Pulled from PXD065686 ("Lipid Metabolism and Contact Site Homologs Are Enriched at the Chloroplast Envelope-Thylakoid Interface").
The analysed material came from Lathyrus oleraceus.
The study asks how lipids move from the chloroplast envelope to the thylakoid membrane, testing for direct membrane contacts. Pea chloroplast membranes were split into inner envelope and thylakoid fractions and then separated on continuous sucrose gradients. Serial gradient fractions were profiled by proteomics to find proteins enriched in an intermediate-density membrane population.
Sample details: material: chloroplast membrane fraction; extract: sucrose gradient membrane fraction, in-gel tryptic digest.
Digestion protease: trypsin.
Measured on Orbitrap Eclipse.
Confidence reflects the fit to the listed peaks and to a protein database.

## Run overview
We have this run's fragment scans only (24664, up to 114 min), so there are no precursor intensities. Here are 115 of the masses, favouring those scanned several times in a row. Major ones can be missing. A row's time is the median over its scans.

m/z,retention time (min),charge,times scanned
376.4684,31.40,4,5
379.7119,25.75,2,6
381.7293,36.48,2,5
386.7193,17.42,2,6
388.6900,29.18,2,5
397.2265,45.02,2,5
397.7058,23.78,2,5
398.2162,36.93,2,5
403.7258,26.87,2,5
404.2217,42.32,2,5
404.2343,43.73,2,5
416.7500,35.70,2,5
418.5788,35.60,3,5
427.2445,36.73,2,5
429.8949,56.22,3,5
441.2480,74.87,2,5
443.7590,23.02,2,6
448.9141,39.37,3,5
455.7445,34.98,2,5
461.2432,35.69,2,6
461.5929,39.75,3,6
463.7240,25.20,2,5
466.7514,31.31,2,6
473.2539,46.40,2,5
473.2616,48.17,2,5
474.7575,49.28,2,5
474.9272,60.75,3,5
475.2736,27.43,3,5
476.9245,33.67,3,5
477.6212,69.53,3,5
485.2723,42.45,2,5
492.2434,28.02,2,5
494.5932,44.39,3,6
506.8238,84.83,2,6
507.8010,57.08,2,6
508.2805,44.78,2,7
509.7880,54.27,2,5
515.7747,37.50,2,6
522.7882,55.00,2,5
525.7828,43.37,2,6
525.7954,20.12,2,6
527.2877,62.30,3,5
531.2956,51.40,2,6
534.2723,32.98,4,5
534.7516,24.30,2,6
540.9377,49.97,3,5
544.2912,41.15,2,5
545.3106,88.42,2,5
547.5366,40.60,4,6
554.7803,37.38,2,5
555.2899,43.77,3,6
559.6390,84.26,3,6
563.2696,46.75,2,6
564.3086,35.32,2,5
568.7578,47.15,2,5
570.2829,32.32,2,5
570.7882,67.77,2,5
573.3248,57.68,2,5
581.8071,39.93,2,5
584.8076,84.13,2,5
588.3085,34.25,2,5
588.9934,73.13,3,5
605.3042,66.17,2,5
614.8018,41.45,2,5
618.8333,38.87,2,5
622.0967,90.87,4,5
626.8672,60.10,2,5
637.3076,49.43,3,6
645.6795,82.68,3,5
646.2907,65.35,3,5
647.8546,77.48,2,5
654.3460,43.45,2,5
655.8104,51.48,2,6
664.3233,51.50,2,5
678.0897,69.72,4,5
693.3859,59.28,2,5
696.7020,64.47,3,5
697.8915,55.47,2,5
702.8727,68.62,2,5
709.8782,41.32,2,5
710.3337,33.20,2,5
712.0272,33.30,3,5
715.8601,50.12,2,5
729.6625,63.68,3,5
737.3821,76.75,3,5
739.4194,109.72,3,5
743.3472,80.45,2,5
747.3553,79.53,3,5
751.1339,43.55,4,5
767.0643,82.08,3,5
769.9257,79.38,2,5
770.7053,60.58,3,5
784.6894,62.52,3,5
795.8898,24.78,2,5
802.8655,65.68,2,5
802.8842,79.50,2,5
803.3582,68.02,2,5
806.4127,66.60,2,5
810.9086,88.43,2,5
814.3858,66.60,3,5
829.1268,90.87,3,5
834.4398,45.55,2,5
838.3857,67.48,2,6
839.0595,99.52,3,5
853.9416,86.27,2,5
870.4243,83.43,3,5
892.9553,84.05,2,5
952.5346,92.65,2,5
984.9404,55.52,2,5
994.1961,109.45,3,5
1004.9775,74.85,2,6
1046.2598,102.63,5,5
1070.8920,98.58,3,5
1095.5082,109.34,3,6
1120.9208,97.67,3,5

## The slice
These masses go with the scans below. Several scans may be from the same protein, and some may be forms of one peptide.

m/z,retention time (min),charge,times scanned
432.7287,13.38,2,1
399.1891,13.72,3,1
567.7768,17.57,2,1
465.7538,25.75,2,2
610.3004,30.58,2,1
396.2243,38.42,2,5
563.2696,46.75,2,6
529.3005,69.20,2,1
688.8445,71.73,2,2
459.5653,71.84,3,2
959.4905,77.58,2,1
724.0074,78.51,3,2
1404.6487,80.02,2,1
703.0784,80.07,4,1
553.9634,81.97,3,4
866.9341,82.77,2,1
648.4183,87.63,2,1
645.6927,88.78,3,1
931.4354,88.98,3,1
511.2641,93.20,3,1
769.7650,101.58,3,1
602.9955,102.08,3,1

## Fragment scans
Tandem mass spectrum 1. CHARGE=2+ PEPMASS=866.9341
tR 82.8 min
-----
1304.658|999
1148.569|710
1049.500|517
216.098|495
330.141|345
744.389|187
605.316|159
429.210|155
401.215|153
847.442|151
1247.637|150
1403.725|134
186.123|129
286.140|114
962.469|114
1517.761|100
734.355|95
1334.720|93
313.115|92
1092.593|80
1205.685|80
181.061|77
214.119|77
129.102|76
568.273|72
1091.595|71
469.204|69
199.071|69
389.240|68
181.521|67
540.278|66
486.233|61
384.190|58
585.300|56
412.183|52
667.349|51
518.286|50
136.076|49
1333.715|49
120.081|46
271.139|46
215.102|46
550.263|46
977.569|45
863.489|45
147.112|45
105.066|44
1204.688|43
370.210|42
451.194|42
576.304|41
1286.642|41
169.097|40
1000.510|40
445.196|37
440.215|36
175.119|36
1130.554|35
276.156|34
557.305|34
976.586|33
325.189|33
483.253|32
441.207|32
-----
Suggested sequence: SQNVGVVSDLESELEK
Confidence: very high, 99%
Fragment matches: 147.112 (y1) | 276.156 (y2) | 389.240 (y3) | 518.286 (y4) | 605.316 (y5) | 734.355 (y6) | 847.442 (y7) | 962.469 (y8) | 1049.500 (y9) | 1148.569 (y10) | 1247.637 (y11) | 1304.658 (y12) | 1403.725 (y13) | 1517.761 (y14) | 216.098 (b2) | 330.141 (b3) | 429.210 (b4) | 486.233 (b5) | 585.300 (b6) | 129.102 (y1-H2O) | 1130.554 (y10-H2O) | 1286.642 (y12-H2O) | 199.071 (b2-NH3) | 313.115 (b3-NH3) | 412.183 (b4-NH3) | 469.204 (b5-NH3) | 568.273 (b6-NH3) | 401.215 (a4) | 557.305 (a6) | 186.123 (NV-CO internal) | 214.119 (NV internal) | 271.139 (NVG internal) | 370.210 (NVGV internal) | 445.196 (SDLE internal)

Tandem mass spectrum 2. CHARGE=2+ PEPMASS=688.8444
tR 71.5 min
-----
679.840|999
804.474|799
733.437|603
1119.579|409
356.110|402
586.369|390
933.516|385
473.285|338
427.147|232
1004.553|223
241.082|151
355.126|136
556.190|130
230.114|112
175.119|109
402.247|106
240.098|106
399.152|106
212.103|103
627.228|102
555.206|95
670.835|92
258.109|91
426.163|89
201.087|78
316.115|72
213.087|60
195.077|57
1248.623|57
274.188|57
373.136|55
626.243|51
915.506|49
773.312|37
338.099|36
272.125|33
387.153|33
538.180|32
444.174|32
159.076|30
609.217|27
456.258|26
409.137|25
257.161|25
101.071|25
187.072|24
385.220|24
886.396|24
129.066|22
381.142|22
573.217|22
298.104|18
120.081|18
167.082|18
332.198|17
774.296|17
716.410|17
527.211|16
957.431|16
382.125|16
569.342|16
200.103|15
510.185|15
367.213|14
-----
Suggested sequence: QEDAEAFLAQVR
Confidence: very high, 99%
Fragment matches: 175.119 (y1) | 274.188 (y2) | 402.247 (y3) | 473.285 (y4) | 586.369 (y5) | 733.437 (y6) | 804.474 (y7) | 933.516 (y8) | 1004.553 (y9) | 1119.579 (y10) | 1248.623 (y11) | 258.109 (b2) | 373.136 (b3) | 444.174 (b4) | 573.217 (b5) | 257.161 (y2-NH3) | 385.220 (y3-NH3) | 456.258 (y4-NH3) | 569.342 (y5-NH3) | 716.410 (y6-NH3) | 915.506 (y8-H2O) | 240.098 (b2-H2O) | 241.082 (b2-NH3) | 355.126 (b3-H2O) | 356.110 (b3-NH3) | 426.163 (b4-H2O) | 427.147 (b4-NH3) | 555.206 (b5-H2O) | 556.190 (b5-NH3) | 626.243 (b6-H2O) | 627.228 (b6-NH3) | 773.312 (b7-H2O) | 774.296 (b7-NH3) | 886.396 (b8-H2O) | 957.431 (b9-H2O) | 101.071 (a1) | 230.114 (a2) | 679.840 (prec-H2O++) | 159.076 (DA-CO internal) | 187.072 (DA internal) | 200.103 (AQ internal) | 201.087 (AE internal) | 272.125 (AEA internal) | 298.104 (EDA-H2O internal) | 316.115 (EDA internal) | 332.198 (AFL internal) | 387.153 (DAEA internal) | 120.081 (imm(F))

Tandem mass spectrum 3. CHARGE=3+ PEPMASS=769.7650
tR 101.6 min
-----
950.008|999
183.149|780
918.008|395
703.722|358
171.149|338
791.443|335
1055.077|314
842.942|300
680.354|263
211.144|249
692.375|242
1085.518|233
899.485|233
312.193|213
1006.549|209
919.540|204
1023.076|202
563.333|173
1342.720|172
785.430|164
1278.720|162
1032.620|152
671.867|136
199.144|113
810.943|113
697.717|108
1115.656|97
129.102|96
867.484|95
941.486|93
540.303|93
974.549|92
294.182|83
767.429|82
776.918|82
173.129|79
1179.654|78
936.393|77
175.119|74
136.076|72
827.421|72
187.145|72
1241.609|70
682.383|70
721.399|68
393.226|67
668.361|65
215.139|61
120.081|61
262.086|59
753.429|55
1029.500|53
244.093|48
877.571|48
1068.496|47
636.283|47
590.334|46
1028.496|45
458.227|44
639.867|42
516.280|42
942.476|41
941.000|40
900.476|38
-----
Suggested sequence: VVPITLDQVYM[+15.9949]LKVEGIAFR
Confidence: very high, 99%
Fragment matches: 175.119 (y1) | 393.226 (y3) | 563.333 (y5) | 692.375 (y6) | 791.443 (y7) | 919.540 (y8) | 1032.620 (y9) | 1179.654 (y10) | 590.334 (y10++) | 1342.720 (y11) | 671.867 (y11++) | 721.399 (y12++) | 785.430 (y13++) | 842.942 (y14++) | 899.485 (y15++) | 950.008 (y16++) | 1006.549 (y17++) | 1055.077 (y18++) | 703.722 (y18+++) | 199.144 (b2) | 1115.656 (y10-CH4SO) | 1278.720 (y11-CH4SO) | 639.867 (y11-CH4SO++) | 753.429 (y13-CH4SO++) | 776.918 (y13-NH3++) | 810.943 (y14-CH4SO++) | 867.484 (y15-CH4SO++) | 918.008 (y16-CH4SO++) | 941.000 (y16-H2O++) | 974.549 (y17-CH4SO++) | 1023.076 (y18-CH4SO++) | 171.149 (a2) | 183.149 (PI-CO internal) | 187.145 (IT-CO internal) | 211.144 (PI internal) | 215.139 (IT internal) | 244.093 (DQ internal) | 294.182 (PIT-H2O internal) | 312.193 (PIT internal) | 458.227 (TLDQ internal) | 540.303 (PITLD internal) | 668.361 (PITLDQ internal) | 120.081 (imm(F)) | 136.076 (imm(Y))

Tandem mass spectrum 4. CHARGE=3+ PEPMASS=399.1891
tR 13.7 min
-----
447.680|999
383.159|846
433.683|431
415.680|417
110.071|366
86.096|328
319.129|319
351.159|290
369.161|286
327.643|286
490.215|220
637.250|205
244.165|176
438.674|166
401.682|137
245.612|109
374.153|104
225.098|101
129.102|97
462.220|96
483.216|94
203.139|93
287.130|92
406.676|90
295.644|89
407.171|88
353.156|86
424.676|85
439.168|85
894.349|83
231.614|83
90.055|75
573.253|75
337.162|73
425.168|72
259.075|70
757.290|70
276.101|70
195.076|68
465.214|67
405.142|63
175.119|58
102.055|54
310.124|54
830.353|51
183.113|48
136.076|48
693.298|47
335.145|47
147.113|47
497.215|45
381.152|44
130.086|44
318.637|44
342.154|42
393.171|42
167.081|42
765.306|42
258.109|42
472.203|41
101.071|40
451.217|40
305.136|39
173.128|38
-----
Suggested sequence: HSQHM[+15.9949]QEVIA
Confidence: very high, 99%
Fragment matches: 90.055 (y1) | 203.139 (y2) | 225.098 (b2) | 353.156 (b3) | 490.215 (b4) | 245.612 (b4++) | 637.250 (b5) | 319.129 (b5++) | 765.306 (b6) | 383.159 (b6++) | 894.349 (b7) | 447.680 (b7++) | 497.215 (b8++) | 335.145 (b3-H2O) | 472.203 (b4-H2O) | 573.253 (b5-CH4SO) | 310.124 (b5-H2O++) | 374.153 (b6-H2O++) | 830.353 (b7-CH4SO) | 438.674 (b7-H2O++) | 439.168 (b7-NH3++) | 462.220 (a4) | 258.109 (QE internal) | 276.101 (M[+15.9949]Q internal) | 405.142 (M[+15.9949]QE internal) | 86.096 (imm(L/I)) | 101.071 (imm(Q)) | 102.055 (imm(E)) | 110.071 (imm(H))

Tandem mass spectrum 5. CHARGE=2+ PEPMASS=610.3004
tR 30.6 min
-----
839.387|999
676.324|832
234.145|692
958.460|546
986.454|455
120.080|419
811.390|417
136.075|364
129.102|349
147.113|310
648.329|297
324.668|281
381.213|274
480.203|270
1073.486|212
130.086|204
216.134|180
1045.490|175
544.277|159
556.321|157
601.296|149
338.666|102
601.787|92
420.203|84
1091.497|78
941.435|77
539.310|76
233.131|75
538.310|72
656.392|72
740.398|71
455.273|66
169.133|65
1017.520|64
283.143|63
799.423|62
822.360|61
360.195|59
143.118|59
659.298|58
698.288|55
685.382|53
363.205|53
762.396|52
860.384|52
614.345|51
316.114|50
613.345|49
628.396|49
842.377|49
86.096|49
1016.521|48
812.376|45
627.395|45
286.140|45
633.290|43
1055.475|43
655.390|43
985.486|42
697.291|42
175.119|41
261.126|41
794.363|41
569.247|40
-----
Suggested sequence: RYC[+57.0215]PVYFSK
Confidence: very high, 99%
Fragment matches: 147.113 (y1) | 234.145 (y2) | 381.213 (y3) | 544.277 (y4) | 740.398 (y6) | 480.203 (b3) | 676.324 (b5) | 338.666 (b5++) | 839.387 (b6) | 986.454 (b7) | 1073.486 (b8) | 129.102 (y1-H2O) | 130.086 (y1-NH3) | 216.134 (y2-H2O) | 363.205 (y3-H2O) | 1045.490 (y8-H2O) | 659.298 (b5-NH3) | 822.360 (b6-NH3) | 1055.475 (b8-H2O) | 648.329 (a5) | 811.390 (a6) | 958.460 (a7) | 601.296 (prec-H2O++) | 601.787 (prec-NH3++) | 360.195 (PVY internal) | 120.080 (imm(F)) | 136.075 (imm(Y))

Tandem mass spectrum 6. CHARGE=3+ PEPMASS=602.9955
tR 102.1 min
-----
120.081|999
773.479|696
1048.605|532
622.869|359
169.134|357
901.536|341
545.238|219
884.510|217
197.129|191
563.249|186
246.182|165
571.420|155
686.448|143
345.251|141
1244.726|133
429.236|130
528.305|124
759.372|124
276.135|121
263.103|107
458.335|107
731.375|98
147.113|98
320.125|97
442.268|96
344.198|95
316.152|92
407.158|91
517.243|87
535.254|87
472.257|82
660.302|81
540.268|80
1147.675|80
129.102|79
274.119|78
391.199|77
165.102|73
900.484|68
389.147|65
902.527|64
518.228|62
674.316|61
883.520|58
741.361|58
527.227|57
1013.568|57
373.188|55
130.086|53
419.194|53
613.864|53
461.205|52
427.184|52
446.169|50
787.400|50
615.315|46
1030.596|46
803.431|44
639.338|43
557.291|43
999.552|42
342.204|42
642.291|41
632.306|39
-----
Suggested sequence: GSFDGVPVFQSDLLVVK
Confidence: very high, 99%
Fragment matches: 147.113 (y1) | 246.182 (y2) | 345.251 (y3) | 458.335 (y4) | 571.420 (y5) | 686.448 (y6) | 773.479 (y7) | 901.536 (y8) | 1048.605 (y9) | 1147.675 (y10) | 1244.726 (y11) | 622.869 (y11++) | 407.158 (b4) | 563.249 (b6) | 660.302 (b7) | 759.372 (b8) | 129.102 (y1-H2O) | 130.086 (y1-NH3) | 883.520 (y8-H2O) | 884.510 (y8-NH3) | 442.268 (y8-H2O++) | 1030.596 (y9-H2O) | 613.864 (y11-H2O++) | 274.119 (b3-H2O) | 389.147 (b4-H2O) | 446.169 (b5-H2O) | 545.238 (b6-H2O) | 642.291 (b7-H2O) | 741.361 (b8-H2O) | 535.254 (a6) | 632.306 (a7) | 731.375 (a8) | 169.134 (VP-CO internal) | 197.129 (VP internal) | 263.103 (FD internal) | 276.135 (FQ internal) | 316.152 (SDL internal) | 320.125 (FDG internal) | 342.204 (DLL internal) | 344.198 (PVF internal) | 419.194 (FDGV internal) | 429.236 (SDLL internal) | 472.257 (PVFQ internal) | 674.316 (PVFQSD internal) | 120.081 (imm(F))

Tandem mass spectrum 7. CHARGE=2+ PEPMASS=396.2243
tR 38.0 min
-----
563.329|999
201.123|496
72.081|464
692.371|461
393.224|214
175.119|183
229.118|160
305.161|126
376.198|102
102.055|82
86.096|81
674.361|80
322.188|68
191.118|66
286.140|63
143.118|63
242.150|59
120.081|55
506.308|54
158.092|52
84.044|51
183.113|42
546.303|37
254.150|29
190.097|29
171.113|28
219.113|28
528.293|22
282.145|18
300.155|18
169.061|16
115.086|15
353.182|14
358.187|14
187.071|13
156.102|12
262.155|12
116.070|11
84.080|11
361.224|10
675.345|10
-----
Relative to scan 3, the neutral mass is about 1515.84 Da lighter. Recurring here: that scan's y1, y3, y5 and y6.
Suggested sequence: VEGIAFR
Confidence: very high, 99%
Fragment matches: 175.119 (y1) | 322.188 (y2) | 393.224 (y3) | 506.308 (y4) | 563.329 (y5) | 692.371 (y6) | 229.118 (b2) | 286.140 (b3) | 158.092 (y1-NH3) | 305.161 (y2-NH3) | 376.198 (y3-NH3) | 546.303 (y5-NH3) | 674.361 (y6-H2O) | 675.345 (y6-NH3) | 201.123 (a2) | 143.118 (GI-CO internal) | 169.061 (EG-H2O internal) | 171.113 (GI internal) | 187.071 (EG internal) | 191.118 (AF-CO internal) | 219.113 (AF internal) | 242.150 (GIA internal) | 282.145 (EGI-H2O internal) | 300.155 (EGI internal) | 72.081 (imm(V)) | 84.044 (imm(E-H2O)) | 86.096 (imm(L/I)) | 102.055 (imm(E)) | 120.081 (imm(F))

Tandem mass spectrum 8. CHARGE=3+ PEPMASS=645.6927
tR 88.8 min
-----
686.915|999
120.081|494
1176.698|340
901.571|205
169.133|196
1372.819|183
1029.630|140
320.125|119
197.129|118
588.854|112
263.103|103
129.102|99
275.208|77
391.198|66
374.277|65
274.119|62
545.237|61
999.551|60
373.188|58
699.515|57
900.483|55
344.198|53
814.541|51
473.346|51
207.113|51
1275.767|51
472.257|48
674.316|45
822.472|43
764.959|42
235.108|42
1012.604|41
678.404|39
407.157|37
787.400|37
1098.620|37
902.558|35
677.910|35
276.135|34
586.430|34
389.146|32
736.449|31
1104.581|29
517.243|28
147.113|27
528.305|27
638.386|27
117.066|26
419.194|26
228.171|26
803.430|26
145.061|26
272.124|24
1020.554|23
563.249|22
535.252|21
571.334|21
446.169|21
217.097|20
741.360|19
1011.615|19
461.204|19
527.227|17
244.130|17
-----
Against scan 6, the neutral mass is about 128.09 Da heavier. The peaks in common include that scan's b4, b6 and y1. Shifted by that mass: scan 6's y2 to 374.277 (y3 here), y3 to 473.346 (y4 here), y4 to 586.430 (y5 here), y5 to 699.515 (y6 here), y6 to 814.541 (y7 here).
Suggested sequence: GSFDGVPVFQSDLLVVKK
Confidence: very high, 99%
Fragment matches: 147.113 (y1) | 275.208 (y2) | 374.277 (y3) | 473.346 (y4) | 586.430 (y5) | 699.515 (y6) | 814.541 (y7) | 901.571 (y8) | 1029.630 (y9) | 1176.698 (y10) | 588.854 (y10++) | 1275.767 (y11) | 638.386 (y11++) | 1372.819 (y12) | 686.915 (y12++) | 736.449 (y13++) | 764.959 (y14++) | 822.472 (y15++) | 145.061 (b2) | 407.157 (b4) | 563.249 (b6) | 129.102 (y1-H2O) | 1011.615 (y9-H2O) | 1012.604 (y9-NH3) | 677.910 (y12-H2O++) | 678.404 (y12-NH3++) | 274.119 (b3-H2O) | 389.146 (b4-H2O) | 446.169 (b5-H2O) | 545.237 (b6-H2O) | 741.360 (b8-H2O) | 117.066 (a2) | 535.252 (a6) | 169.133 (VP-CO internal) | 197.129 (VP internal) | 207.113 (SF-CO internal) | 217.097 (SF-H2O internal) | 228.171 (VK internal) | 235.108 (SF internal) | 263.103 (FD internal) | 272.124 (DGV internal) | 276.135 (FQ internal) | 320.125 (FDG internal) | 344.198 (PVF internal) | 419.194 (FDGV internal) | 472.257 (PVFQ internal) | 674.316 (PVFQSD internal) | 120.081 (imm(F))

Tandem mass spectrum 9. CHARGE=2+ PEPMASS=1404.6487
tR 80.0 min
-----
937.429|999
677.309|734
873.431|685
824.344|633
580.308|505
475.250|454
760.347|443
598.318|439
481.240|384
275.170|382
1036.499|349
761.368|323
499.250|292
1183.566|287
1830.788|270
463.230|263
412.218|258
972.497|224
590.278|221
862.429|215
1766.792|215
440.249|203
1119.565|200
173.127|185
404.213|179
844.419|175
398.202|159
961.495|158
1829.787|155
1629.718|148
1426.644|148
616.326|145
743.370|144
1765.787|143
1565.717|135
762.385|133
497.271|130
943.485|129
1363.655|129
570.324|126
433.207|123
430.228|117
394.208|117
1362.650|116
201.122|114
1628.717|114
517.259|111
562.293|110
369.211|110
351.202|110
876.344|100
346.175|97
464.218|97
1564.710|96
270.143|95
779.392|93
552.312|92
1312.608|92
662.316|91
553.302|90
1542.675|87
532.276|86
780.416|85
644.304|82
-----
Suggested sequence: SLAGTSVYTVSNSDNEFVLM[+15.9949]SDAEGAK
Confidence: very high, 99%
Fragment matches: 275.170 (y3) | 404.213 (y4) | 475.250 (y5) | 590.278 (y6) | 677.309 (y7) | 824.344 (y8) | 937.429 (y9) | 1036.499 (y10) | 1183.566 (y11) | 1312.608 (y12) | 1426.644 (y13) | 1628.717 (y15) | 1829.787 (y17) | 201.122 (b2) | 430.228 (b5) | 517.259 (b6) | 616.326 (b7) | 779.392 (b8) | 760.347 (y8-CH4SO) | 873.431 (y9-CH4SO) | 972.497 (y10-CH4SO) | 1119.565 (y11-CH4SO) | 1362.650 (y13-CH4SO) | 1564.710 (y15-CH4SO) | 1765.787 (y17-CH4SO) | 412.218 (b5-H2O) | 499.250 (b6-H2O) | 598.318 (b7-H2O) | 862.429 (b9-H2O) | 961.495 (b10-H2O) | 173.127 (a2) | 1363.655 (y13-CH4SO isotope) | 1565.717 (y15-CH4SO isotope) | 1629.718 (y15 isotope) | 1766.792 (y17-CH4SO isotope) | 1830.788 (y17 isotope)

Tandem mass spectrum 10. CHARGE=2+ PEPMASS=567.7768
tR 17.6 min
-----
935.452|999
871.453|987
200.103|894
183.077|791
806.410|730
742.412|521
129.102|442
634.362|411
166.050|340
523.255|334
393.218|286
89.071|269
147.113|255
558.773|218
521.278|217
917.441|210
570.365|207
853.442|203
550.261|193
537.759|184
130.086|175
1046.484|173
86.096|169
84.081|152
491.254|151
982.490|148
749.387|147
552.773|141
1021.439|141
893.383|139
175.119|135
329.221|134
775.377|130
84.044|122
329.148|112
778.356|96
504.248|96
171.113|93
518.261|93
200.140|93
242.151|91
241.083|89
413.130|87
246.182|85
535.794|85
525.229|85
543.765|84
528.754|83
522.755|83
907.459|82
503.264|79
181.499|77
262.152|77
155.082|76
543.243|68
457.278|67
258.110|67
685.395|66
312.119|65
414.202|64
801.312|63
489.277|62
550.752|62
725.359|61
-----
Suggested sequence: AQEGDLQM[+15.9949]VK
Confidence: very high, 99%
Fragment matches: 147.113 (y1) | 246.182 (y2) | 393.218 (y3) | 521.278 (y4) | 634.362 (y5) | 749.387 (y6) | 806.410 (y7) | 935.452 (y8) | 200.103 (b2) | 329.148 (b3) | 129.102 (y1-H2O) | 130.086 (y1-NH3) | 329.221 (y3-CH4SO) | 457.278 (y4-CH4SO) | 503.264 (y4-H2O) | 504.248 (y4-NH3) | 570.365 (y5-CH4SO) | 742.412 (y7-CH4SO) | 871.453 (y8-CH4SO) | 917.441 (y8-H2O) | 1046.484 (y9-NH3) | 523.255 (y9-H2O++) | 183.077 (b2-NH3) | 312.119 (b3-NH3) | 558.773 (prec-H2O++) | 242.151 (LQ internal) | 258.110 (QE internal) | 414.202 (GDLQ internal) | 84.044 (imm(E-H2O)) | 84.081 (imm(K-NH3)) | 86.096 (imm(L/I))

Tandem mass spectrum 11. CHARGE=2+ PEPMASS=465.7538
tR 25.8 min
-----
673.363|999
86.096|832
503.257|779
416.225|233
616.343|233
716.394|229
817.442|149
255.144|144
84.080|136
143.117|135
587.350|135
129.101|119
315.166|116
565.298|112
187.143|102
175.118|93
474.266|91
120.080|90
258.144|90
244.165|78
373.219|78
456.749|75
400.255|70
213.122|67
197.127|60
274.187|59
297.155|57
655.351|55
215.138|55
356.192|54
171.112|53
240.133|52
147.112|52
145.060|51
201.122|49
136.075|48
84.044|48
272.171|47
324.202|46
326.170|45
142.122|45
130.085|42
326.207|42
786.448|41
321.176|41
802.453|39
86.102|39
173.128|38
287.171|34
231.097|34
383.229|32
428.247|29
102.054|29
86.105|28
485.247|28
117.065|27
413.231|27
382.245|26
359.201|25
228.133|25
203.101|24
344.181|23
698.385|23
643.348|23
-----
Suggested sequence: SGLGLSGSPR
Confidence: very high, 99%
Fragment matches: 175.118 (y1) | 272.171 (y2) | 359.201 (y3) | 416.225 (y4) | 503.257 (y5) | 616.343 (y6) | 673.363 (y7) | 786.448 (y8) | 145.060 (b2) | 258.144 (b3) | 315.166 (b4) | 428.247 (b5) | 255.144 (y2-NH3) | 485.247 (y5-H2O) | 655.351 (y7-H2O) | 413.231 (y9-H2O++) | 240.133 (b3-H2O) | 297.155 (b4-H2O) | 117.065 (a2) | 287.171 (a4) | 400.255 (a5) | 456.749 (prec-H2O++) | 143.117 (GL-CO internal) | 171.112 (GL internal) | 173.128 (LS-CO internal) | 201.122 (LS internal) | 228.133 (GLG internal) | 86.096 (imm(L/I))
Apparently also in the isolation window: ITELTPTR/2 at m/z 465.77, with 215.138 (b2) | 344.181 (b3) | 373.219 (y3) | 474.266 (y4) | 587.350 (y5) | 716.394 (y6) | 817.442 (y7)

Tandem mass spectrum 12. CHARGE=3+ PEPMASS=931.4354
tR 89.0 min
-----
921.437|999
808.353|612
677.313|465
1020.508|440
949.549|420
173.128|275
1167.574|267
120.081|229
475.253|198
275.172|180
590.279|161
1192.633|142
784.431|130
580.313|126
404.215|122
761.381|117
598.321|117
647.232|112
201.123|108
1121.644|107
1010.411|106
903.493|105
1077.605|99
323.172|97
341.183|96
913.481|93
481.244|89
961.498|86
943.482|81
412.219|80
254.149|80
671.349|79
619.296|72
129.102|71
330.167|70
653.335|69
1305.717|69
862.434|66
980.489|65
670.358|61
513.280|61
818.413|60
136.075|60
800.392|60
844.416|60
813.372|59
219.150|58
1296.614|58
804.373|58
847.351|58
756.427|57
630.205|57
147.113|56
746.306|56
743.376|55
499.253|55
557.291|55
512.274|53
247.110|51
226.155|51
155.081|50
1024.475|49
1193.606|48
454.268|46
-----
Against scan 9, this peptide measures about 16.00 Da lighter. Recurring here: scan 9's b2, y3, y4, y5, y6 and y7. Shifted by that mass: that scan's y8 to 808.353, y9 to 921.437, y10 to 1020.508, y11 to 1167.574, y12 to 1296.614.
Suggested sequence: SLAGTSVYTVSNSDNEFVLMSDAEGAK
Confidence: high, 90%
Fragment matches: 147.113 (y1) | 275.172 (y3) | 404.215 (y4) | 475.253 (y5) | 590.279 (y6) | 677.313 (y7) | 808.353 (y8) | 921.437 (y9) | 1020.508 (y10) | 1167.574 (y11) | 1296.614 (y12) | 201.123 (b2) | 129.102 (y1-H2O) | 254.149 (b3-H2O) | 412.219 (b5-H2O) | 499.253 (b6-H2O) | 598.321 (b7-H2O) | 761.381 (b8-H2O) | 862.434 (b9-H2O) | 961.498 (b10-H2O) | 173.128 (a2) | 120.081 (imm(F)) | 136.075 (imm(Y))

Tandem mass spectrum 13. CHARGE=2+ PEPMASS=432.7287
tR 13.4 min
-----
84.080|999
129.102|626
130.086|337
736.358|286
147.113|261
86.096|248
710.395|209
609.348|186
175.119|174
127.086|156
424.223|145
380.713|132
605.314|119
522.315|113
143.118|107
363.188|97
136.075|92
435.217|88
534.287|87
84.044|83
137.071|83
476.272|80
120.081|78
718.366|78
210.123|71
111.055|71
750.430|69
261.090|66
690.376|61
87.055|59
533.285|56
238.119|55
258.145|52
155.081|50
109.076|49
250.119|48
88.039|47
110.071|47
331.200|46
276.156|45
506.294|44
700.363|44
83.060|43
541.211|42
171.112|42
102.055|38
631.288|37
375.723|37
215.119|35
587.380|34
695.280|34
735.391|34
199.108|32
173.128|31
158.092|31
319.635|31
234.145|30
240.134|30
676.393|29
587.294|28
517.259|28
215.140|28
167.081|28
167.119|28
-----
Suggested sequence: KMELSEK
Confidence: very high, 99%
Fragment matches: 147.113 (y1) | 276.156 (y2) | 363.188 (y3) | 476.272 (y4) | 605.314 (y5) | 736.358 (y6) | 129.102 (y1-H2O) | 130.086 (y1-NH3) | 258.145 (y2-H2O) | 84.044 (imm(E-H2O)) | 84.080 (imm(K-NH3)) | 86.096 (imm(L/I)) | 102.055 (imm(E))

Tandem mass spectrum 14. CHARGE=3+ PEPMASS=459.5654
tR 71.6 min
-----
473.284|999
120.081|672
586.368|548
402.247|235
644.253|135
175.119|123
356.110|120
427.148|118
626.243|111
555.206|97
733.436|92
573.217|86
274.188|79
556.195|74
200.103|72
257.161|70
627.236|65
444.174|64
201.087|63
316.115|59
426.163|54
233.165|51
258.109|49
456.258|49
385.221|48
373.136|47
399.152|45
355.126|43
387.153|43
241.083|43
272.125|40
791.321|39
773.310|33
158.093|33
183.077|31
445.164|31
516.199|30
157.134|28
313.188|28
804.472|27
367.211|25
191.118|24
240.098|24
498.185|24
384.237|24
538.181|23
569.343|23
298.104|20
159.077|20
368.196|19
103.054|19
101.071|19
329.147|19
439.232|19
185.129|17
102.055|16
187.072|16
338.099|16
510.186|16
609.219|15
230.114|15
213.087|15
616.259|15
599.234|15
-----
The same neutral mass as scan 2, in a different charge state and at about the same time. Shared peaks include scan 2's b5, y1, y2, y3, y4, y5, y6 and y7.
Suggested sequence: QEDAEAFLAQVR
Confidence: very high, 99%
Fragment matches: 175.119 (y1) | 274.188 (y2) | 402.247 (y3) | 473.284 (y4) | 586.368 (y5) | 733.436 (y6) | 804.472 (y7) | 258.109 (b2) | 373.136 (b3) | 444.174 (b4) | 573.217 (b5) | 644.253 (b6) | 791.321 (b7) | 158.093 (y1-NH3) | 257.161 (y2-NH3) | 384.237 (y3-H2O) | 385.221 (y3-NH3) | 456.258 (y4-NH3) | 569.343 (y5-NH3) | 240.098 (b2-H2O) | 241.083 (b2-NH3) | 355.126 (b3-H2O) | 356.110 (b3-NH3) | 426.163 (b4-H2O) | 427.148 (b4-NH3) | 555.206 (b5-H2O) | 556.195 (b5-NH3) | 626.243 (b6-H2O) | 773.310 (b7-H2O) | 101.071 (a1) | 230.114 (a2) | 616.259 (a6) | 157.134 (LA-CO internal) | 159.077 (DA-CO internal) | 183.077 (AE-H2O internal) | 185.129 (LA internal) | 187.072 (DA internal) | 200.103 (AQ internal) | 201.087 (AE internal) | 272.125 (AEA internal) | 298.104 (EDA-H2O internal) | 313.188 (LAQ internal) | 316.115 (EDA internal) | 387.153 (DAEA internal) | 102.055 (imm(E)) | 120.081 (imm(F))

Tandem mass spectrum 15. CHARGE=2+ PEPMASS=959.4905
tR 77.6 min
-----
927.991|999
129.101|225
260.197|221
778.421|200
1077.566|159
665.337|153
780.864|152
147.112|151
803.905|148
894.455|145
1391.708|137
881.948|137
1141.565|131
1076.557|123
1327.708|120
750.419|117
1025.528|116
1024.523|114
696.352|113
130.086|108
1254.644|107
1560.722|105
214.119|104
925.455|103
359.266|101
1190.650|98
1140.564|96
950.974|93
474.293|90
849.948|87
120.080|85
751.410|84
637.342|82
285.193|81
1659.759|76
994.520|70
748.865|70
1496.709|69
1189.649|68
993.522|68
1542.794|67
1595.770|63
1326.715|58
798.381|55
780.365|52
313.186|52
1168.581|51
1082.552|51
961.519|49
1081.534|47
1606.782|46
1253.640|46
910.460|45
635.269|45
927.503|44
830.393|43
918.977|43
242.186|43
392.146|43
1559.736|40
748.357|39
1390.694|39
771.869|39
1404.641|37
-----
Suggested sequence: GVGVSQHIM[+15.9949]VGSFEDVLK
Confidence: very high, 99%
Fragment matches: 147.112 (y1) | 260.197 (y2) | 359.266 (y3) | 474.293 (y4) | 894.455 (y8) | 993.522 (y9) | 1140.564 (y10) | 1253.640 (y11) | 1390.694 (y12) | 214.119 (b3) | 313.186 (b4) | 665.337 (b7) | 778.421 (b8) | 925.455 (b9) | 1024.523 (b10) | 1081.534 (b11) | 1168.581 (b12) | 780.365 (b15++) | 130.086 (y1-NH3) | 242.186 (y2-H2O) | 1076.557 (y10-CH4SO) | 1189.649 (y11-CH4SO) | 129.101 (a2) | 285.193 (a4) | 637.342 (a7) | 950.974 (prec-NH3++) | 392.146 (FED internal) | 120.080 (imm(F)) | 994.520 (y9 isotope) | 1025.528 (b10 isotope) | 1077.566 (y10-CH4SO isotope) | 1141.565 (y10 isotope) | 1190.650 (y11-CH4SO isotope)

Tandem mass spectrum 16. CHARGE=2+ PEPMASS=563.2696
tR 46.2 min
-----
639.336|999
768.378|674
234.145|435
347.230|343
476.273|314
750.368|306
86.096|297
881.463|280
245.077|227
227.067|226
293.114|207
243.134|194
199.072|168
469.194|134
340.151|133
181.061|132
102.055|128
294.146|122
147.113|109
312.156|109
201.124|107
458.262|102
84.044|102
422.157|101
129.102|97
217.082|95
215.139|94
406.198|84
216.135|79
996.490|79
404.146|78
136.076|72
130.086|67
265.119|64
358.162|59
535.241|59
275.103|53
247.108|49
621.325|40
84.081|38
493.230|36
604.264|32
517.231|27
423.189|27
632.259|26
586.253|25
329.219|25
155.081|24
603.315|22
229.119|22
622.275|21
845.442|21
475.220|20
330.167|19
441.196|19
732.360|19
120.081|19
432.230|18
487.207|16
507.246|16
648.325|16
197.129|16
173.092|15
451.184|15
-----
Suggested sequence: EDLEYELSK
Confidence: very high, 99%
Fragment matches: 147.113 (y1) | 234.145 (y2) | 347.230 (y3) | 476.273 (y4) | 639.336 (y5) | 768.378 (y6) | 881.463 (y7) | 996.490 (y8) | 245.077 (b2) | 358.162 (b3) | 487.207 (b4) | 129.102 (y1-H2O) | 130.086 (y1-NH3) | 216.135 (y2-H2O) | 329.219 (y3-H2O) | 458.262 (y4-H2O) | 621.325 (y5-H2O) | 750.368 (y6-H2O) | 432.230 (y7-H2O++) | 227.067 (b2-H2O) | 340.151 (b3-H2O) | 469.194 (b4-H2O) | 632.259 (b5-H2O) | 102.055 (a1) | 217.082 (a2) | 330.167 (a3) | 201.124 (LS internal) | 215.139 (LE-CO internal) | 229.119 (DL internal) | 243.134 (LE internal) | 265.119 (EY-CO internal) | 275.103 (EY-H2O internal) | 293.114 (EY internal) | 404.146 (EYE-H2O internal) | 406.198 (LEY internal) | 422.157 (EYE internal) | 493.230 (YELS internal) | 535.241 (LEYE internal) | 84.044 (imm(E-H2O)) | 84.081 (imm(K-NH3)) | 86.096 (imm(L/I)) | 136.076 (imm(Y))

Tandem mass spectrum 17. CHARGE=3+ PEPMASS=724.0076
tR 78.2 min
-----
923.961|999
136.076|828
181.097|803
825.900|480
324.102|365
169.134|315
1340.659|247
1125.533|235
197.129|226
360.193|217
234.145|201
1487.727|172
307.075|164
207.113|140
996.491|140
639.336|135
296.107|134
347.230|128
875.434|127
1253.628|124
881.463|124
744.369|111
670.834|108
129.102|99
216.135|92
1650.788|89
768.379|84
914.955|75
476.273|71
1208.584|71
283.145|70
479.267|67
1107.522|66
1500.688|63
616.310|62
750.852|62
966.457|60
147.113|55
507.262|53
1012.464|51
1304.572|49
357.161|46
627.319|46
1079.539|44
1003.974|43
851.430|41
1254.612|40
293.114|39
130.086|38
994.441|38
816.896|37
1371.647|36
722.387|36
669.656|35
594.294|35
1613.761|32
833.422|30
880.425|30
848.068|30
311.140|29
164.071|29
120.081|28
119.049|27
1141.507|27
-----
Compared with scan 16, the neutral mass is about 1044.48 Da heavier. The peaks in common include that scan's y1, y2, y3, y4, y5, y6, y7 and y8.
Suggested sequence: YC[+57.0215]PVYFSKEDLEYELSK
Confidence: very high, 99%
Fragment matches: 147.113 (y1) | 234.145 (y2) | 347.230 (y3) | 476.273 (y4) | 639.336 (y5) | 768.379 (y6) | 881.463 (y7) | 996.491 (y8) | 1125.533 (y9) | 1253.628 (y10) | 627.319 (y10++) | 1340.659 (y11) | 670.834 (y11++) | 1487.727 (y12) | 744.369 (y12++) | 1650.788 (y13) | 825.900 (y13++) | 875.434 (y14++) | 923.961 (y15++) | 616.310 (y15+++) | 1003.974 (y16++) | 669.656 (y16+++) | 324.102 (b2) | 1012.464 (b16++) | 129.102 (y1-H2O) | 130.086 (y1-NH3) | 216.135 (y2-H2O) | 1107.522 (y9-H2O) | 816.896 (y13-H2O++) | 914.955 (y15-H2O++) | 296.107 (a2) | 169.134 (PV-CO internal) | 197.129 (PV internal) | 283.145 (YF-CO internal) | 293.114 (EY internal) | 311.140 (YF internal) | 357.161 (C[+57.0215]PV internal) | 360.193 (PVY internal) | 507.262 (PVYF internal) | 594.294 (PVYFS internal) | 722.387 (PVYFSK internal) | 120.081 (imm(F)) | 136.076 (imm(Y))

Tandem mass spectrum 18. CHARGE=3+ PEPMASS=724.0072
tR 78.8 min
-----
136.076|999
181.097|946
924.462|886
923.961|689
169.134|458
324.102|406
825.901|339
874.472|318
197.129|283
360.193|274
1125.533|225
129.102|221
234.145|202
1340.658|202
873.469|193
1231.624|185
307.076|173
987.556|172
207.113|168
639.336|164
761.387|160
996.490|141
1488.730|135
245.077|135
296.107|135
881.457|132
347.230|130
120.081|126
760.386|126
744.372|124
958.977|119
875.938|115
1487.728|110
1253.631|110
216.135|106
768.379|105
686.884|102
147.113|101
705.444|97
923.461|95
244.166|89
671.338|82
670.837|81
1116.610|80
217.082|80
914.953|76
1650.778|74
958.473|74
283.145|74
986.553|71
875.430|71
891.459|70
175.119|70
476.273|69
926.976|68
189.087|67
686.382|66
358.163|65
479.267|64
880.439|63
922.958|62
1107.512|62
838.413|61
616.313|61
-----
The same precursor as scan 17. Shared peaks include that scan's y11, y11++, y12, y12++, y13++, y14++, y15++ and y15+++.
Suggested sequence: YC[+57.0215]PVYFSKEDLEYELSK
Confidence: very high, 99%
Fragment matches: 147.113 (y1) | 234.145 (y2) | 347.230 (y3) | 476.273 (y4) | 639.336 (y5) | 768.379 (y6) | 881.457 (y7) | 996.490 (y8) | 1125.533 (y9) | 1253.631 (y10) | 1340.658 (y11) | 670.837 (y11++) | 1487.728 (y12) | 744.372 (y12++) | 825.901 (y13++) | 875.430 (y14++) | 923.961 (y15++) | 616.313 (y15+++) | 324.102 (b2) | 129.102 (y1-H2O) | 216.135 (y2-H2O) | 914.953 (y15-H2O++) | 296.107 (a2) | 169.134 (PV-CO internal) | 197.129 (PV internal) | 217.082 (ED-CO internal) | 245.077 (ED internal) | 358.163 (EDL internal) | 360.193 (PVY internal) | 120.081 (imm(F)) | 136.076 (imm(Y)) | 671.338 (y11++ isotope) | 875.938 (y14++ isotope) | 924.462 (y15++ isotope) | 1488.730 (y12 isotope)

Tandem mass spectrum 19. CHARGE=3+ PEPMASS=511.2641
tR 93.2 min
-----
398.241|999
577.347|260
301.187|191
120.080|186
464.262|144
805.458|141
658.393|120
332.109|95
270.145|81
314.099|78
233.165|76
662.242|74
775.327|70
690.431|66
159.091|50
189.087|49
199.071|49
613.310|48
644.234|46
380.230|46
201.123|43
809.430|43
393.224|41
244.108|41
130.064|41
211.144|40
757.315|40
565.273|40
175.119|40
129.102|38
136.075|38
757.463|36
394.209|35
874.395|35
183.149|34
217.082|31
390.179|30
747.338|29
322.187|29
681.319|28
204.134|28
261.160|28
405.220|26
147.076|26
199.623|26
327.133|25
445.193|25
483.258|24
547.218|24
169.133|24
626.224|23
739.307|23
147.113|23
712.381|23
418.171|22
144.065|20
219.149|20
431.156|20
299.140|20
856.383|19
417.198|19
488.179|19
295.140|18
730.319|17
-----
Suggested sequence: SSGWEDLVFIPPGK
Confidence: very high, 99%
Fragment matches: 147.113 (y1) | 204.134 (y2) | 301.187 (y3) | 398.241 (y4) | 199.623 (y4++) | 658.393 (y6) | 757.463 (y7) | 418.171 (b4) | 547.218 (b5) | 662.242 (b6) | 775.327 (b7) | 874.395 (b8) | 129.102 (y1-H2O) | 380.230 (y4-H2O) | 644.234 (b6-H2O) | 757.315 (b7-H2O) | 856.383 (b8-H2O) | 147.076 (a2) | 390.179 (a4) | 183.149 (IP-CO internal) | 211.144 (IP internal) | 233.165 (FI-CO internal) | 244.108 (GW internal) | 261.160 (FI internal) | 431.156 (WED internal) | 488.179 (GWED internal) | 120.080 (imm(F)) | 159.091 (imm(W))

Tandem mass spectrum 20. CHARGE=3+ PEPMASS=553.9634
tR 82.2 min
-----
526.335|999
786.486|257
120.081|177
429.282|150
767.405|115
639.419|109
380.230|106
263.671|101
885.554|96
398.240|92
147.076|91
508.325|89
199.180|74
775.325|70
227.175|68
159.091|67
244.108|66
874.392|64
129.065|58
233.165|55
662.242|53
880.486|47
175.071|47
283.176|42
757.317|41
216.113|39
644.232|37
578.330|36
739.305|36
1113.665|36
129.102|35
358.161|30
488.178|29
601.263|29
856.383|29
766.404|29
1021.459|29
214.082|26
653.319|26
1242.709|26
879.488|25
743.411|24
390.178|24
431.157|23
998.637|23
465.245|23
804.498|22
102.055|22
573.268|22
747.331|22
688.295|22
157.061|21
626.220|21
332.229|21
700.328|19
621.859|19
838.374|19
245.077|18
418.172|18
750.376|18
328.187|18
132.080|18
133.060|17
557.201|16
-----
Relative to scan 19, the neutral mass is about 128.10 Da heavier. Recurring here: scan 19's b4, b6, b7 and b8. Shifted by that mass, divided by the ion's charge: scan 19's y2 to 332.229 (y3 here), y3 to 429.282 (y4 here), y4 to 526.335 (y5 here), y4++ to 263.671 (y5++ here), y6 to 786.486 (y7 here).
Suggested sequence: SSGWEDLVFIPPGKK
Confidence: very high, 99%
Fragment matches: 332.229 (y3) | 429.282 (y4) | 526.335 (y5) | 263.671 (y5++) | 639.419 (y6) | 786.486 (y7) | 885.554 (y8) | 998.637 (y9) | 1113.665 (y10) | 1242.709 (y11) | 621.859 (y11++) | 743.411 (y13++) | 175.071 (b2) | 418.172 (b4) | 662.242 (b6) | 775.325 (b7) | 874.392 (b8) | 1021.459 (b9) | 129.102 (y1-H2O) | 157.061 (b2-H2O) | 214.082 (b3-H2O) | 644.232 (b6-H2O) | 757.317 (b7-H2O) | 856.383 (b8-H2O) | 147.076 (a2) | 390.178 (a4) | 747.331 (a7) | 216.113 (GW-CO internal) | 244.108 (GW internal) | 245.077 (ED internal) | 283.176 (PGK internal) | 328.187 (DLV internal) | 358.161 (EDL internal) | 380.230 (PPGK internal) | 431.157 (WED internal) | 488.178 (GWED internal) | 102.055 (imm(E)) | 120.081 (imm(F)) | 159.091 (imm(W))

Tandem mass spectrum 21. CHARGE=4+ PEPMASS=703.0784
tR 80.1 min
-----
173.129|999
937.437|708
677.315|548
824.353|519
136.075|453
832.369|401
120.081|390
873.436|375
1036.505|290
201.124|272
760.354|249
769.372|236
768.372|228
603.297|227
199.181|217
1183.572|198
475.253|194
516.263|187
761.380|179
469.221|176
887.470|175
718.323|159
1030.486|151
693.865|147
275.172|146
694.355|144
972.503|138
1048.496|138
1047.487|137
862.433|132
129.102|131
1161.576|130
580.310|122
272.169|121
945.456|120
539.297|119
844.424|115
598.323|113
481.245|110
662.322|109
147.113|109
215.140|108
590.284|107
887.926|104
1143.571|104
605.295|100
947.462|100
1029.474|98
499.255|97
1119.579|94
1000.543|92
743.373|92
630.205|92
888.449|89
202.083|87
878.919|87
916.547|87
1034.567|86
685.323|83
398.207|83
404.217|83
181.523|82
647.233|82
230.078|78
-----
Suggested sequence: SLAGTSVYTVSNSDNEFVLM[+15.9949]SDAEGAK at M+1
Confidence: high, 90%
Fragment matches: 147.113 (y1) | 275.172 (y3) | 404.217 (y4) | 475.253 (y5) | 590.284 (y6) | 677.315 (y7) | 824.353 (y8) | 937.437 (y9) | 469.221 (y9++) | 1036.505 (y10) | 1183.572 (y11) | 201.124 (b2) | 129.102 (y1-H2O) | 760.354 (y8-CH4SO) | 873.436 (y9-CH4SO) | 972.503 (y10-CH4SO) | 1119.579 (y11-CH4SO) | 499.255 (b6-H2O) | 598.323 (b7-H2O) | 761.380 (b8-H2O) | 862.433 (b9-H2O) | 173.129 (a2) | 202.083 (SN internal) | 230.078 (DN internal) | 120.081 (imm(F)) | 136.075 (imm(Y))

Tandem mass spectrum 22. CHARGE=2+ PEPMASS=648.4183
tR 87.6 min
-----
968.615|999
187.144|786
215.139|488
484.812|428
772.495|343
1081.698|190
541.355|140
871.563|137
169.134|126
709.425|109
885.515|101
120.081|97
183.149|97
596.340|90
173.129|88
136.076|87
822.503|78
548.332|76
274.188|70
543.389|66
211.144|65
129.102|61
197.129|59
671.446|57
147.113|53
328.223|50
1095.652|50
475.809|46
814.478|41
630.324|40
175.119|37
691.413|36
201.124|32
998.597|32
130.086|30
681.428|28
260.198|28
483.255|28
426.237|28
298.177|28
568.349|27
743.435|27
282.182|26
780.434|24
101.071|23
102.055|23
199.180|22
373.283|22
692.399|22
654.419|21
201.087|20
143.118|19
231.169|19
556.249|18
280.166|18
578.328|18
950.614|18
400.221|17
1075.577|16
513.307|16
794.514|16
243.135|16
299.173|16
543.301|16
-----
Suggested sequence: TILPVTQGLLLK
Confidence: very high, 99%
Fragment matches: 147.113 (y1) | 260.198 (y2) | 373.283 (y3) | 543.389 (y5) | 671.446 (y6) | 772.495 (y7) | 871.563 (y8) | 968.615 (y9) | 484.812 (y9++) | 1081.698 (y10) | 541.355 (y10++) | 215.139 (b2) | 328.223 (b3) | 129.102 (y1-H2O) | 130.086 (y1-NH3) | 654.419 (y6-NH3) | 950.614 (y9-H2O) | 475.809 (y9-H2O++) | 197.129 (b2-H2O) | 187.144 (a2) | 173.129 (VT-CO internal) | 183.149 (LP-CO internal) | 201.124 (VT internal) | 211.144 (LP internal) | 280.166 (PVT-H2O internal) | 298.177 (PVT internal) | 299.173 (QGL internal) | 400.221 (TQGL internal) | 426.237 (PVTQ internal) | 483.255 (PVTQG internal) | 596.340 (PVTQGL internal) | 101.071 (imm(Q))

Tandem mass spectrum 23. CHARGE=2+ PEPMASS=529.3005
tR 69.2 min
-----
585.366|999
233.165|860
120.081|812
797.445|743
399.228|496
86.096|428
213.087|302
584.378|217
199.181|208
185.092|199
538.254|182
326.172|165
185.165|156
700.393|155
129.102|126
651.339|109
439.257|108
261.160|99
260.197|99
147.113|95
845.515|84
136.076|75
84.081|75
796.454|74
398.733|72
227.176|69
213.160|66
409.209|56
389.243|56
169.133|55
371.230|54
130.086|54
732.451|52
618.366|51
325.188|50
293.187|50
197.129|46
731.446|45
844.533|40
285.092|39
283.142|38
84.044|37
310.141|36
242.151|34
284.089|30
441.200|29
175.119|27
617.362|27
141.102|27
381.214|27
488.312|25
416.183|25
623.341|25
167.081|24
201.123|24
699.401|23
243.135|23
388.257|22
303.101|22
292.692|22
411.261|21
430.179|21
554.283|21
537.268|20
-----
Suggested sequence: FLPDPVQ[+0.9840]IK
Confidence: very high, 98%
Fragment matches: 147.113 (y1) | 260.197 (y2) | 389.243 (y3) | 488.312 (y4) | 585.366 (y5) | 293.187 (y5++) | 700.393 (y6) | 797.445 (y7) | 399.228 (y7++) | 261.160 (b2) | 129.102 (y1-H2O) | 130.086 (y1-NH3) | 371.230 (y3-H2O) | 233.165 (a2) | 169.133 (PV-CO internal) | 185.092 (PD-CO internal) | 197.129 (PV internal) | 213.087 (PD internal) | 243.135 (Q[+0.9840]I internal) | 310.141 (PDP internal) | 326.172 (LPD internal) | 409.209 (PDPV internal) | 439.257 (PVQ[+0.9840]I internal) | 441.200 (DPVQ[+0.9840] internal) | 538.254 (PDPVQ[+0.9840] internal) | 651.339 (PDPVQ[+0.9840]I internal) | 84.081 (imm(K-NH3)) | 86.096 (imm(L/I)) | 120.081 (imm(F))

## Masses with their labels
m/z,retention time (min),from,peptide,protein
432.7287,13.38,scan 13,KMELSEK,TIC22
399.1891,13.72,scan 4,HSQHM[+15.9949]QEVIA,TIC22
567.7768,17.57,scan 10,AQEGDLQM[+15.9949]VK,OEP40
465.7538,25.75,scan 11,SGLGLSGSPR,OEP40
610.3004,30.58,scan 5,RYC[+57.0215]PVYFSK,TIC22
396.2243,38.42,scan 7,VEGIAFR,TIC22
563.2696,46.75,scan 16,EDLEYELSK,TIC22
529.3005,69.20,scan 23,FLPDPVQ[+0.9840]IK,TIC22
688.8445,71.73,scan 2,QEDAEAFLAQVR,TIC22
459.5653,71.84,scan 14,QEDAEAFLAQVR,TIC22
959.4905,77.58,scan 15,GVGVSQHIM[+15.9949]VGSFEDVLK,TIC22
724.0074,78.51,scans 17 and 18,YC[+57.0215]PVYFSKEDLEYELSK,TIC22
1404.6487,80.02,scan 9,SLAGTSVYTVSNSDNEFVLM[+15.9949]SDAEGAK,TIC22
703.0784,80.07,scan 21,SLAGTSVYTVSNSDNEFVLM[+15.9949]SDAEGAK at M+1,TIC22
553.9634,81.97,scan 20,SSGWEDLVFIPPGKK,TIC22
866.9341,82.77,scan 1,SQNVGVVSDLESELEK,OEP40
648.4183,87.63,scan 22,TILPVTQGLLLK,OEP40
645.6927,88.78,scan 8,GSFDGVPVFQSDLLVVKK,TIC22
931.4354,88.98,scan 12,SLAGTSVYTVSNSDNEFVLMSDAEGAK,TIC22
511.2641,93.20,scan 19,SSGWEDLVFIPPGK,TIC22
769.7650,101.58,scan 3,VVPITLDQVYM[+15.9949]LKVEGIAFR,TIC22
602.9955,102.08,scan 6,GSFDGVPVFQSDLLVVK,TIC22

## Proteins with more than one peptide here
- Scans 1, 10, 11 and 22: 4 peptides of Chloroplast 40 kDa outer membrane envelope protein (OEP40, A0A144L7G4). These scans cover residues 82-91, 228-239, 279-288 and 361-376 of its 389 residues.
- Scans 2, 3, 4, 5, 6, 7, 8, 9, 12, 13, 14, 15, 16, 17, 18, 19, 20, 21 and 23: 15 peptides of Protein TIC 22, chloroplastic (TIC22, Q9ZST9). These scans cover residues 61-87, 96-107, 119-147, 158-175, 179-196 and 203-252 of its 252 residues.